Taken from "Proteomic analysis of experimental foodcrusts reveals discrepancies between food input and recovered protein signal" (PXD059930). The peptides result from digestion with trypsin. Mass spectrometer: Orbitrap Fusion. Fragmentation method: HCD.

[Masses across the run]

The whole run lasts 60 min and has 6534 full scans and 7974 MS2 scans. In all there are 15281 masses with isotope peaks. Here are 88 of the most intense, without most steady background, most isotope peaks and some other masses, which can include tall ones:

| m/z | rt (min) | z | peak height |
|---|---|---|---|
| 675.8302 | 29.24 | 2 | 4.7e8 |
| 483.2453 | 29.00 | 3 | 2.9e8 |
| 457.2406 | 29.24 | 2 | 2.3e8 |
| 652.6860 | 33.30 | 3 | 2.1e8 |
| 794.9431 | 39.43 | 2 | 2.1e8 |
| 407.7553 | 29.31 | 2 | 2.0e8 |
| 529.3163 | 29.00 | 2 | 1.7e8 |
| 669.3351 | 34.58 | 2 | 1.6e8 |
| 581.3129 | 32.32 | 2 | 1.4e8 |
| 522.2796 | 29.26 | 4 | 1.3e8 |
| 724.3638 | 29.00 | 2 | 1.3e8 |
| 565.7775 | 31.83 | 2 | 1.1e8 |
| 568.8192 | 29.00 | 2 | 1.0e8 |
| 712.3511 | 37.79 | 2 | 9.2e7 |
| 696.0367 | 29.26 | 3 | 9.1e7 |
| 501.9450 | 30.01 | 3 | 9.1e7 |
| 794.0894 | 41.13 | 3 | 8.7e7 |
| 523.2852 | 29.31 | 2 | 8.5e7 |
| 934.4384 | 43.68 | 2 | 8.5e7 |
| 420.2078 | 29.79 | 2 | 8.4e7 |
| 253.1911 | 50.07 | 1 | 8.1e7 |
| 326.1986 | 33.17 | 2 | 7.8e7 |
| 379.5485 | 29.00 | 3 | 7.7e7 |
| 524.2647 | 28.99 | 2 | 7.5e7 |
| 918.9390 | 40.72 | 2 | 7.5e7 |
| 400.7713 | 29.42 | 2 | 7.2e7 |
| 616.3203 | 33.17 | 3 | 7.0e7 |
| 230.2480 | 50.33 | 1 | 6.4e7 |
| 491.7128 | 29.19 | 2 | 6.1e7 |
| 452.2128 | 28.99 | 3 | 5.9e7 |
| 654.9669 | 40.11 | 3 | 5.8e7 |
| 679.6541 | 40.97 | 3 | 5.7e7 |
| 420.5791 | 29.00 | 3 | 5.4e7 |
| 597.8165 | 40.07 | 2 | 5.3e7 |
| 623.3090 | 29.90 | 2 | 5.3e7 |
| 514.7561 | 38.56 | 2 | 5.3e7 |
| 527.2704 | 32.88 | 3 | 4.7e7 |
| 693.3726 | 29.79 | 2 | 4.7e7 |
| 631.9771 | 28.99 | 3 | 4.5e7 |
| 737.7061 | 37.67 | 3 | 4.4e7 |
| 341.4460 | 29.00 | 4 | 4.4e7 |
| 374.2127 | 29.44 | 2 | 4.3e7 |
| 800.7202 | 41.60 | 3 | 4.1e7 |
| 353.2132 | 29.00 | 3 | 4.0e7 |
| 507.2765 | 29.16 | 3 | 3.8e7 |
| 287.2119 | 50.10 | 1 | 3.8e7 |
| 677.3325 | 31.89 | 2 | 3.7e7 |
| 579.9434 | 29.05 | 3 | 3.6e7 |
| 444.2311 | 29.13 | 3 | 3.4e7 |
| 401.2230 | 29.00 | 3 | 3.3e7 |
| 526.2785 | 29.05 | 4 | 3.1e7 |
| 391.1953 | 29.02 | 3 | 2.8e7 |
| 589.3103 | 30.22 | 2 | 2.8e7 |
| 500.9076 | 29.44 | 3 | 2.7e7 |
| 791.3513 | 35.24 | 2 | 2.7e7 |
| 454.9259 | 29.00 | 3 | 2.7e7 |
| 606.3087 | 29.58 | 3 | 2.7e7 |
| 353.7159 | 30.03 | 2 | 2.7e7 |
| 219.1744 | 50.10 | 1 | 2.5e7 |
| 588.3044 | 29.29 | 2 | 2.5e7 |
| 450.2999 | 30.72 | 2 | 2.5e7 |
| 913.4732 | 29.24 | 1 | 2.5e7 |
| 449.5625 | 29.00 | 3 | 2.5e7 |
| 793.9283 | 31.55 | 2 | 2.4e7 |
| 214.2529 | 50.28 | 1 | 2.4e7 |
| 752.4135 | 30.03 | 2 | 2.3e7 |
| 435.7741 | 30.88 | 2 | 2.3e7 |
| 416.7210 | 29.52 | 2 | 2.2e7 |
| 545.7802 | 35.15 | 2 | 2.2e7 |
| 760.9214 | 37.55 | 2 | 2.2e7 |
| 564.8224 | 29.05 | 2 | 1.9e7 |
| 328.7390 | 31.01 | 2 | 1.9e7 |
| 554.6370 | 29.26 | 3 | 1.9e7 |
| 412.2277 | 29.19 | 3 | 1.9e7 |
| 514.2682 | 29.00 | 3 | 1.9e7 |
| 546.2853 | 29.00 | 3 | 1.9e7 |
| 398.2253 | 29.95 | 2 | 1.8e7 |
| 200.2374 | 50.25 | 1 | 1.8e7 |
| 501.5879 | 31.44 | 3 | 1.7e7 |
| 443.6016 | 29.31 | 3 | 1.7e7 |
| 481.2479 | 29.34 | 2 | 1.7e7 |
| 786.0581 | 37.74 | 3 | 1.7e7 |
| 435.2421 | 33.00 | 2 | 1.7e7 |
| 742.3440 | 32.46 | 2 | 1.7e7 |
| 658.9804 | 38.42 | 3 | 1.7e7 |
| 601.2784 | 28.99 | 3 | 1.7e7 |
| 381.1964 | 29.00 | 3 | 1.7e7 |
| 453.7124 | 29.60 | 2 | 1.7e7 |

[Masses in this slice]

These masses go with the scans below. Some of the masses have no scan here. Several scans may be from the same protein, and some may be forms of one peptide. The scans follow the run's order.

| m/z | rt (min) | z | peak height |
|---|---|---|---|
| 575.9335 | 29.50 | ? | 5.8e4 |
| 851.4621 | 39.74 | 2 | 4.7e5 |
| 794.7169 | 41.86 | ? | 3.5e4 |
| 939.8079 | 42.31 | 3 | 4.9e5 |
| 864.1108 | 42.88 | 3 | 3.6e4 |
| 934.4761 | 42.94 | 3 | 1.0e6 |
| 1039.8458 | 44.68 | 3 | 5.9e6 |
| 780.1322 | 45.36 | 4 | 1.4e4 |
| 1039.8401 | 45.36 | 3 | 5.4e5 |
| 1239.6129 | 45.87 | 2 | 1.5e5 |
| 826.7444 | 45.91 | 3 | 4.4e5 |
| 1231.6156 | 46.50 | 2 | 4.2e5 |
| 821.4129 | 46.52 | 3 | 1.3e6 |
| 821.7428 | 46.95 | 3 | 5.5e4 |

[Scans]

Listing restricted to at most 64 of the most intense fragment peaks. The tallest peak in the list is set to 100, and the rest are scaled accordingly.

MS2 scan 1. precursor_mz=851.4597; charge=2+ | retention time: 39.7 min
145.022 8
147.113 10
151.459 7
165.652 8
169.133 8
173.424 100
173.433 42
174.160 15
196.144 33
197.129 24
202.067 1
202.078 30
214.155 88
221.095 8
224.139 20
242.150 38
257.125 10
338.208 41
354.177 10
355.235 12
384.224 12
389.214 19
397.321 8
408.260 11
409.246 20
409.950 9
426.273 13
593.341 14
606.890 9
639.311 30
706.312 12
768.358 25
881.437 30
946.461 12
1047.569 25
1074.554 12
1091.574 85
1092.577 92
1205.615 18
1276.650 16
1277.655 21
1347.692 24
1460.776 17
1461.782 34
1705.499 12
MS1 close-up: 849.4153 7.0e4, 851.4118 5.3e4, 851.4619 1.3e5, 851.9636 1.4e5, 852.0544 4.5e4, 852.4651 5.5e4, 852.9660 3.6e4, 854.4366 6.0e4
Peak identities: {"147.113": "y1 +K", "389.214": "y4 +GNA", "639.311": "y6 +SY", "768.358": "y7 +E", "881.437": "y8 +L", "1091.574": "y10 +PL", "1205.615": "y11 +N", "1276.650": "y12 +A", "1347.692": "y13 +A", "1460.776": "y14 +I", "242.150": "b2 +QI", "355.235": "b3 +I", "426.273": "b4 +A", "1074.554": "y10-17", "224.139": "b2-18", "338.208": "b3-17", "408.260": "b4-18", "409.246": "b4-17", "593.341": "b6-18", "214.155": "a2", "257.125": "int AAN", "354.177": "int AANP", "1092.577": "y10 13C", "1277.655": "y12 13C"}
Best candidate: QIIAANPLLESYGNAK (high)
Protein: Myosin heavy chain, fast skeletal muscle (LOC106591213, A0ABM3CJA1, Salmo salar)

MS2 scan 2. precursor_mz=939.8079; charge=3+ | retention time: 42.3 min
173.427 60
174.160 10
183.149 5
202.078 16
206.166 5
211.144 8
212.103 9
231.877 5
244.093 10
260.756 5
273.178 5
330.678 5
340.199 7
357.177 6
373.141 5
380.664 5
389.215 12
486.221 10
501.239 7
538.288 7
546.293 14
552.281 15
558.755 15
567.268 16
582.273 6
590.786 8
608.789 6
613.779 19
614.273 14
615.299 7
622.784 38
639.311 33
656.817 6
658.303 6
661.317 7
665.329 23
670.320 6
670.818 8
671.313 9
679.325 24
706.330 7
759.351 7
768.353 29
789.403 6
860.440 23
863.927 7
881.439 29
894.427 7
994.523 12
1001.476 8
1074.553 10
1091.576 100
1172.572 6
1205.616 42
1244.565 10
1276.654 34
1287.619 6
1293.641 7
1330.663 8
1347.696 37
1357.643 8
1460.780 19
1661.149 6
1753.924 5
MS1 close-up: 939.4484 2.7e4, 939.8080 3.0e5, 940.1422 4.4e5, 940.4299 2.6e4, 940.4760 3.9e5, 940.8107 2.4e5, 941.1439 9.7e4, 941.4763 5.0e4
Against scan 1, the neutral mass is about 1115.50 Da heavier. Shared peaks include scan 1's y6, y7, y8, y10, y11, y12, y13 and y14. Moved by the same mass: scan 1's b2 to 1357.643 (b12 here).
Peak identities: {"389.215": "y4", "552.281": "y5 +Y", "639.311": "y6 +S", "768.353": "y7 +E", "881.439": "y8 +L", "994.523": "y9 +L", "1091.576": "y10 +P", "546.293": "y10^2+", "1205.616": "y11 +N", "1276.654": "y12 +A", "1347.696": "y13 +A", "1460.780": "y14 +I", "212.103": "b2 +PN", "340.199": "b3 +K", "615.299": "b5 +M[Oxidation]Q", "759.351": "b7 +GS", "1001.476": "b9 +LE", "501.239": "b9^2+", "558.755": "b10^2+ +D", "1244.565": "b11 +Q", "622.784": "b11^2+", "1357.643": "b12 +I", "679.325": "b12^2+", "863.927": "b16^2+", "1074.553": "y10-17", "1330.663": "y13-17", "613.779": "b11-18^2+", "614.273": "b11-17^2+", "1293.641": "b12-64", "670.320": "b12-18^2+", "670.818": "b12-17^2+", "183.149": "int PL-28", "211.144": "int PL", "244.093": "int DQ", "357.177": "int DQI", "486.221": "int LEDQ"}
Best candidate: PNKM[Oxidation]QGSLEDQIIAANPLLESYGNAK (high)
Protein: Myosin heavy chain, fast skeletal muscle (LOC106591213, A0ABM3CJA1, Salmo salar)

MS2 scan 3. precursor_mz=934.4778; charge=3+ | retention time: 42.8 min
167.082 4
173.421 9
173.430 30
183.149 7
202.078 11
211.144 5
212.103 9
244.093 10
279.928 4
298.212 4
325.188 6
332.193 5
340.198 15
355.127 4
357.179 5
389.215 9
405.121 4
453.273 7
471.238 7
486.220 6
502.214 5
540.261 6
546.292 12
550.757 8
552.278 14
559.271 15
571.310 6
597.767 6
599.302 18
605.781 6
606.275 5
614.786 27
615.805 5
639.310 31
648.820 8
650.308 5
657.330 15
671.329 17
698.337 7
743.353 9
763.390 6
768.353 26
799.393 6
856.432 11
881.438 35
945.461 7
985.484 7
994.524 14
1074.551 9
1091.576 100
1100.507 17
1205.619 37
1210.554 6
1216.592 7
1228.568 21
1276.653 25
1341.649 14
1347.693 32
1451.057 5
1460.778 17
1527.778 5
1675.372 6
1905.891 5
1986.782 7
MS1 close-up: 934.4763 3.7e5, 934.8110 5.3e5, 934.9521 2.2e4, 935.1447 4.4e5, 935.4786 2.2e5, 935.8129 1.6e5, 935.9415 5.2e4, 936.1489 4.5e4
Against scan 2, this peptide measures about 15.99 Da lighter. Shared peaks include scan 2's y8, y9, y10, y10^2+, y11, y12, y13 and y14. Moved by the same mass, divided by the ion's charge: scan 2's b5 to 599.302, b7 to 743.353, b9 to 985.484, b10^2+ to 550.757, b11 to 1228.568.
Peak identities: {"332.193": "y3 +NAK", "389.215": "y4 +G", "552.278": "y5 +Y", "639.310": "y6 +S", "768.353": "y7 +E", "881.438": "y8 +L", "994.524": "y9 +L", "1091.576": "y10 +P", "546.292": "y10^2+", "1205.619": "y11 +N", "1276.653": "y12 +A", "1347.693": "y13 +A", "1460.778": "y14 +I", "212.103": "b2 +PN", "340.198": "b3 +K", "471.238": "b4 +M", "599.302": "b5 +Q", "743.353": "b7 +GS", "856.432": "b8 +L", "985.484": "b9 +E", "1100.507": "b10 +D", "550.757": "b10^2+", "1228.568": "b11 +Q", "614.786": "b11^2+", "1341.649": "b12 +I", "671.329": "b12^2+", "763.390": "b14^2+ +IA", "1074.551": "y10-17", "1210.554": "b11-18", "605.781": "b11-18^2+", "606.275": "b11-17^2+", "183.149": "int PL-28", "211.144": "int PL", "244.093": "int DQ", "298.212": "int IIA", "325.188": "int NPL", "357.179": "int DQI", "453.273": "int PLLE", "486.220": "int LEDQ"}
Best candidate: PNKMQGSLEDQIIAANPLLESYGNAK (high)
Protein: Myosin heavy chain, fast skeletal muscle (LOC106591213, A0ABM3CJA1, Salmo salar)

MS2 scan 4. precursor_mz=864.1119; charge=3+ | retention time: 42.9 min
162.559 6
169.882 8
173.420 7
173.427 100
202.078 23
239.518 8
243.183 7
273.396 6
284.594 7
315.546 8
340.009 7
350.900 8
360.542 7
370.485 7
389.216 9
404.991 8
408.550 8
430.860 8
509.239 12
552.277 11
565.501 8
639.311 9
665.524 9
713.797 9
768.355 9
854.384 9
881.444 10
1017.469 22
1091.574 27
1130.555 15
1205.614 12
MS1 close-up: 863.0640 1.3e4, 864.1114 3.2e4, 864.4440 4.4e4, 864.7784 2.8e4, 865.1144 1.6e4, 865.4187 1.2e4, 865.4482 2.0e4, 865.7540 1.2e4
Against scan 3, the neutral mass is about 211.10 Da lighter. The peaks in common include scan 3's y4, y5, y6, y7, y8, y10 and y11. Shifted by that mass, divided by the ion's charge: scan 3's b11 to 1017.469 (b9 here), b11^2+ to 509.239 (b9^2+ here), b12 to 1130.555 (b10 here).
Peak identities: {"389.216": "y4", "552.277": "y5 +Y", "639.311": "y6 +S", "768.355": "y7 +E", "881.444": "y8 +L", "1091.574": "y10 +PL", "1205.614": "y11 +N", "1017.469": "b9", "509.239": "b9^2+", "1130.555": "b10 +I"}
Best candidate: KMQGSLEDQIIAANPLLESYGNAK (fairly high)
Protein: Myosin heavy chain, fast skeletal muscle (LOC106591213, A0ABM3CJA1, Salmo salar)

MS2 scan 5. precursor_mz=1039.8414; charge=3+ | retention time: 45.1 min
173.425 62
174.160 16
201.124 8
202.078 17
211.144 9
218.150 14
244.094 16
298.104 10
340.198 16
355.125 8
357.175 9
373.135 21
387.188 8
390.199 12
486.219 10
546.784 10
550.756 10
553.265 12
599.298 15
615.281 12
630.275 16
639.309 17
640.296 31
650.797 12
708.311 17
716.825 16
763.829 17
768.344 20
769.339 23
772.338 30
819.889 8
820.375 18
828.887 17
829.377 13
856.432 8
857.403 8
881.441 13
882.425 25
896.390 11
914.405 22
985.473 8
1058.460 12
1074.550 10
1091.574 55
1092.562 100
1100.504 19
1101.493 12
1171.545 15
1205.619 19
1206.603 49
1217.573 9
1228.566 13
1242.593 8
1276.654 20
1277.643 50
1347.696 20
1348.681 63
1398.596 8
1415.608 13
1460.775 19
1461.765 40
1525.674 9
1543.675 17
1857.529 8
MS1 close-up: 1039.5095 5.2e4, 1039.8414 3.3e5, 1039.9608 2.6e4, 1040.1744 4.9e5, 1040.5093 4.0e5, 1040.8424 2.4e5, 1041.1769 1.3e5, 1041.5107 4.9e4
Peak identities: {"218.150": "y2 +AK", "390.199": "y4 +GN[Deamidated]", "553.265": "y5 +Y", "640.296": "y6 +S", "769.339": "y7 +E", "882.425": "y8 +L", "1092.562": "y10 +PL", "546.784": "y10^2+", "1206.603": "y11 +N", "1277.643": "y12 +A", "1348.681": "y13 +A", "1461.765": "y14 +I", "914.405": "b8", "486.219": "b9^2+ +G", "1058.460": "b10 +S", "1171.545": "b11 +L", "650.797": "b12^2+ +E", "1415.608": "b13 +D", "708.311": "b13^2+", "1543.675": "b14 +Q", "772.338": "b14^2+", "828.887": "b15^2+ +I", "201.124": "y2-17", "1074.550": "y10-18", "298.104": "b3-18", "768.344": "b7-18", "896.390": "b8-18", "1398.596": "b13-17", "1525.674": "b14-18", "763.829": "b14-17^2+", "820.375": "b15-17^2+", "211.144": "int PL", "244.094": "int DQ", "340.198": "int PNK", "355.125": "int EDQ-18", "373.135": "int EDQ", "387.188": "int GSLE", "599.298": "int PNKMQ"}
Best candidate: EADPNKMQGSLEDQIIAANPLLESYGN[Deamidated]AK (high)
Protein: Myosin heavy chain, fast skeletal muscle (LOC106591213, A0ABM3CJA1, Salmo salar)

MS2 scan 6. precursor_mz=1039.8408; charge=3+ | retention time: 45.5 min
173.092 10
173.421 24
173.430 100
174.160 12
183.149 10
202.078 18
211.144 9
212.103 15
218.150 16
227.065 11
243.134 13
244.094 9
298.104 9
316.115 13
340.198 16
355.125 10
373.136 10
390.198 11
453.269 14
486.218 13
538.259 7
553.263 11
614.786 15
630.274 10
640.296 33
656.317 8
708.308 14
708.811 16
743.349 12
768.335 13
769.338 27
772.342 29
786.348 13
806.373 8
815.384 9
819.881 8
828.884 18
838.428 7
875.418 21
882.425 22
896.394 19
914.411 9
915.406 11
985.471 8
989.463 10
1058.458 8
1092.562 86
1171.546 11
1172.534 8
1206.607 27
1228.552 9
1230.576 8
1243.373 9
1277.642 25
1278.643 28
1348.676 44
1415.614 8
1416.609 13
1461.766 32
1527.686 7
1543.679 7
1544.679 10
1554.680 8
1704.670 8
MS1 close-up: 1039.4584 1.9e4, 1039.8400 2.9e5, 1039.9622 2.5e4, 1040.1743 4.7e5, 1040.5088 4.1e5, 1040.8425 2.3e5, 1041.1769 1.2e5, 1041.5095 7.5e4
Same precursor as scan 5 and at about the same time. The peaks in common include scan 5's y6, y7, y8, y10, y11, y12, y13 and y14.
Peak identities: {"218.150": "y2 +AK", "390.198": "y4 +GN[Deamidated]", "553.263": "y5 +Y", "640.296": "y6 +S", "769.338": "y7 +E", "882.425": "y8 +L", "1092.562": "y10 +PL", "1206.607": "y11 +N", "1277.642": "y12 +A", "1348.676": "y13 +A", "1461.766": "y14 +I", "316.115": "b3 +EAD", "786.348": "b7", "914.411": "b8 +Q", "486.218": "b9^2+ +G", "1058.458": "b10 +S", "1171.546": "b11 +L", "1415.614": "b13 +ED", "708.308": "b13^2+", "1543.679": "b14 +Q", "772.342": "b14^2+", "828.884": "b15^2+ +I", "298.104": "b3-18", "768.335": "b7-18", "896.394": "b8-18", "819.881": "b15-18^2+", "173.092": "a2", "183.149": "int PL-28", "211.144": "int PL", "212.103": "int PN", "243.134": "int LE", "244.094": "int DQ", "340.198": "int PNK", "355.125": "int EDQ-18", "373.136": "int EDQ", "453.269": "int PLLE", "656.317": "int PNKMQG", "708.811": "b13^2+ 13C", "1278.643": "y12 13C", "1416.609": "b13 13C", "1544.679": "b14 13C"}
Best candidate: EADPNKMQGSLEDQIIAANPLLESYGN[Deamidated]AK (high)
Protein: Myosin heavy chain, fast skeletal muscle (LOC106591213, A0ABM3CJA1, Salmo salar)

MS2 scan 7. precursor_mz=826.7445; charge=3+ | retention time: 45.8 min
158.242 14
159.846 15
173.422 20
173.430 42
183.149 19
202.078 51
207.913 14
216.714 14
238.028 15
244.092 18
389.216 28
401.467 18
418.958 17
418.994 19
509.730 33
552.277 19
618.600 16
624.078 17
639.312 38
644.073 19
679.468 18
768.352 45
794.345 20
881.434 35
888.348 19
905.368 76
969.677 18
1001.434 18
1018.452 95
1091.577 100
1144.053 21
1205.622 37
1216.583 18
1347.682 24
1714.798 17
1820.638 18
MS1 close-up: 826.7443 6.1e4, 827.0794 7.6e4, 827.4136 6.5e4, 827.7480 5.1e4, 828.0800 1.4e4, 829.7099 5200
Relative to scan 2, the neutral mass is about 339.19 Da lighter. Recurring here: that scan's y4, y5, y6, y7, y8, y10, y11 and y13. Shifted by that mass: that scan's b11 to 905.368 (b8 here), b12 to 1018.452 (b9 here).
Peak identities: {"389.216": "y4", "552.277": "y5 +Y", "639.312": "y6 +S", "768.352": "y7 +E", "881.434": "y8 +L", "1091.577": "y10 +PL", "1205.622": "y11 +N", "1347.682": "y13 +AA", "905.368": "b8", "1018.452": "b9 +I", "888.348": "b8-17", "1001.434": "b9-17", "244.092": "int DQ"}
Best candidate: M[Oxidation]QGSLEDQIIAANPLLESYGNAK (fairly high)
Protein: Myosin heavy chain, fast skeletal muscle (LOC106591213, A0ABM3CJA1, Salmo salar)

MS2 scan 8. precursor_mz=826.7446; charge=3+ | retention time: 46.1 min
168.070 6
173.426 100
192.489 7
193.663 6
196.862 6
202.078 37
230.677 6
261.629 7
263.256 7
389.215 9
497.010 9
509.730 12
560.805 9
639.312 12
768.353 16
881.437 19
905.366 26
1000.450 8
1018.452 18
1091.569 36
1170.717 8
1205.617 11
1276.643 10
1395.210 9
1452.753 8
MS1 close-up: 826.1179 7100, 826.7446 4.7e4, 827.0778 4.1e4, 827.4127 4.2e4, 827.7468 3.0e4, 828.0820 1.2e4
Same precursor as scan 7 and at about the same time. Recurring here: that scan's b8, b9, y4, y6, y7, y8, y10 and y11.
Peak identities: {"389.215": "y4", "639.312": "y6 +SY", "768.353": "y7 +E", "881.437": "y8 +L", "1091.569": "y10 +PL", "1205.617": "y11 +N", "1276.643": "y12 +A", "905.366": "b8", "1018.452": "b9 +I", "1000.450": "b9-18"}
Best candidate: M[Oxidation]QGSLEDQIIAANPLLESYGNAK (fairly high)
Protein: Myosin heavy chain, fast skeletal muscle (LOC106591213, A0ABM3CJA1, Salmo salar)

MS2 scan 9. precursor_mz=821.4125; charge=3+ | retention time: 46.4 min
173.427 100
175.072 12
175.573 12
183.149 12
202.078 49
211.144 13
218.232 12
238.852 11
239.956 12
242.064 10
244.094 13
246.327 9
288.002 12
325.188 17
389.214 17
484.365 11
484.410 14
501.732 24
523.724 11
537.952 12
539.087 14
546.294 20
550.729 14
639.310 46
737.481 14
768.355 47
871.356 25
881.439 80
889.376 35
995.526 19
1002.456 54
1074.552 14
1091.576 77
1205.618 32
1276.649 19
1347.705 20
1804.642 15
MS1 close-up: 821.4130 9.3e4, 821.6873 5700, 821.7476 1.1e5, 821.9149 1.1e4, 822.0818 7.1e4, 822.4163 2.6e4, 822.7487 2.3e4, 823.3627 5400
Compared with scan 7, this peptide measures about 16.00 Da lighter. Recurring here: scan 7's y4, y6, y7, y8, y10, y11 and y13. Shifted by that mass: scan 7's b8 to 889.376, b9 to 1002.456.
Peak identities: {"389.214": "y4", "639.310": "y6 +SY", "768.355": "y7 +E", "881.439": "y8 +L", "1091.576": "y10 +PL", "546.294": "y10^2+", "1205.618": "y11 +N", "1276.649": "y12 +A", "1347.705": "y13 +A", "889.376": "b8", "1002.456": "b9 +I", "1074.552": "y10-17", "871.356": "b8-18", "183.149": "int PL-28", "211.144": "int PL", "244.094": "int DQ", "325.188": "int NPL"}
Best candidate: MQGSLEDQIIAANPLLESYGNAK (fairly high)
Protein: Myosin heavy chain, fast skeletal muscle (LOC106591213, A0ABM3CJA1, Salmo salar)

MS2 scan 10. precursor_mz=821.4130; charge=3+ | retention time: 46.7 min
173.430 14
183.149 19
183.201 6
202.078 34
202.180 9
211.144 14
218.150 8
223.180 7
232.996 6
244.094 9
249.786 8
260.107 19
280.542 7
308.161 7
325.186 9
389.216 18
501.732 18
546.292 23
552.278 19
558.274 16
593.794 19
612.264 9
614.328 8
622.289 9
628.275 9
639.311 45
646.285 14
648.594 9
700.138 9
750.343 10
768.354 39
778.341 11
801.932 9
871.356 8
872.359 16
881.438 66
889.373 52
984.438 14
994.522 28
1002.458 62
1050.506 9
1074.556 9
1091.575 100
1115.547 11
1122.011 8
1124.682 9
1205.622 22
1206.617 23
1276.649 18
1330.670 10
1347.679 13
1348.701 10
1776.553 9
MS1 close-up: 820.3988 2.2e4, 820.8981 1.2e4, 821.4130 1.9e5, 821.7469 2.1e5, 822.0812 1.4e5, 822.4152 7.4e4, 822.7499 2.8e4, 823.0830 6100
Same precursor as scan 9 and at about the same time. Recurring here: that scan's y4, y6, y7, y8, y10, y10^2+, y11 and y12.
Peak identities: {"218.150": "y2 +AK", "389.216": "y4 +GN", "552.278": "y5 +Y", "639.311": "y6 +S", "768.354": "y7 +E", "881.438": "y8 +L", "994.522": "y9 +L", "1091.575": "y10 +P", "546.292": "y10^2+", "1205.622": "y11 +N", "1276.649": "y12 +A", "260.107": "b2 +MQ", "646.285": "b6", "889.373": "b8 +DQ", "1002.458": "b9 +I", "1115.547": "b10 +I", "622.289": "y6-17", "750.343": "y7-18", "1074.556": "y10-17", "1330.670": "y13-17", "628.275": "b6-18", "871.356": "b8-18", "984.438": "b9-18", "183.149": "int PL-28", "211.144": "int PL", "244.094": "int DQ", "325.186": "int NPL", "1206.617": "y11 13C"}
Best candidate: MQGSLEDQIIAANPLLESYGNAK (high)
Protein: Myosin heavy chain, fast skeletal muscle (LOC106591213, A0ABM3CJA1, Salmo salar)

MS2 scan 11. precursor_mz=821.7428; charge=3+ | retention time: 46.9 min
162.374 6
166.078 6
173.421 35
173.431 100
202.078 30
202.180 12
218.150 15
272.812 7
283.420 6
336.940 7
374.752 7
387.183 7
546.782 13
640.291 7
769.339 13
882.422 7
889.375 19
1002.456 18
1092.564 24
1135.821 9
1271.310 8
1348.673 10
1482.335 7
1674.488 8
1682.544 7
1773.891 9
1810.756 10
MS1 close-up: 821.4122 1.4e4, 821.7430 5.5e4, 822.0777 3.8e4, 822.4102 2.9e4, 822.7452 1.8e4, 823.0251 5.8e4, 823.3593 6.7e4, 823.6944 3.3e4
Relative to scan 10, this peptide measures about 0.99 Da heavier. Shared peaks include scan 10's b8, b9 and y2. Moved by the same mass, divided by the ion's charge: scan 10's y6 to 640.291, y7 to 769.339, y8 to 882.422, y10 to 1092.564, y10^2+ to 546.782.
Peak identities: {"218.150": "y2 +AK", "640.291": "y6", "769.339": "y7 +E", "882.422": "y8 +L", "1092.564": "y10 +PL", "546.782": "y10^2+", "1348.673": "y13 +AAN", "889.375": "b8", "1002.456": "b9 +I"}
Best candidate: MQGSLEDQIIAANPLLESYGN[Deamidated]AK (fairly high)
Protein: Myosin heavy chain, fast skeletal muscle (LOC106591213, A0ABM3CJA1, Salmo salar)

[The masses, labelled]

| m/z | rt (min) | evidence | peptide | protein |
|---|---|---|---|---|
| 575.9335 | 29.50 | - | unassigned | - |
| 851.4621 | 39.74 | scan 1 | QIIAANPLLESYGNAK | Myosin heavy chain, fast skeletal muscle (A0ABM3CJA1) |
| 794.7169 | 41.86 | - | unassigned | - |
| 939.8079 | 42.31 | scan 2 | PNKM[Oxidation]QGSLEDQIIAANPLLESYGNAK | Myosin heavy chain, fast skeletal muscle (A0ABM3CJA1) |
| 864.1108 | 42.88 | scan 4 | KMQGSLEDQIIAANPLLESYGNAK | Myosin heavy chain, fast skeletal muscle (A0ABM3CJA1) |
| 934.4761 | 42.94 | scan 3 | PNKMQGSLEDQIIAANPLLESYGNAK | Myosin heavy chain, fast skeletal muscle (A0ABM3CJA1) |
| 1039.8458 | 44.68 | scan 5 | EADPNKMQGSLEDQIIAANPLLESYGN[Deamidated]AK | Myosin heavy chain, fast skeletal muscle (A0ABM3CJA1) |
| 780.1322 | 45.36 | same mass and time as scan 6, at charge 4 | EADPNKMQGSLEDQIIAANPLLESYGN[Deamidated]AK | Myosin heavy chain, fast skeletal muscle (A0ABM3CJA1) |
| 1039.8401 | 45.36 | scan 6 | EADPNKMQGSLEDQIIAANPLLESYGN[Deamidated]AK | Myosin heavy chain, fast skeletal muscle (A0ABM3CJA1) |
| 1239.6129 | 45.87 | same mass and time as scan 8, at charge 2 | M[Oxidation]QGSLEDQIIAANPLLESYGNAK | Myosin heavy chain, fast skeletal muscle (A0ABM3CJA1) |
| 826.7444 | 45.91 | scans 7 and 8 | M[Oxidation]QGSLEDQIIAANPLLESYGNAK | Myosin heavy chain, fast skeletal muscle (A0ABM3CJA1) |
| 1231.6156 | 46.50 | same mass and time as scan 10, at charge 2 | MQGSLEDQIIAANPLLESYGNAK | Myosin heavy chain, fast skeletal muscle (A0ABM3CJA1) |
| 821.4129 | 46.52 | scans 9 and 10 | MQGSLEDQIIAANPLLESYGNAK | Myosin heavy chain, fast skeletal muscle (A0ABM3CJA1) |
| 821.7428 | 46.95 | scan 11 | MQGSLEDQIIAANPLLESYGN[Deamidated]AK | Myosin heavy chain, fast skeletal muscle (A0ABM3CJA1) |

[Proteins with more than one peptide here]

- Scans 1, 2, 3, 4, 5, 6, 7, 8, 9, 10 and 11: 5 peptides of Myosin heavy chain, fast skeletal muscle (LOC106591213, A0ABM3CJA1, Salmo salar). These scans cover residues 212-240 of its 1937 residues.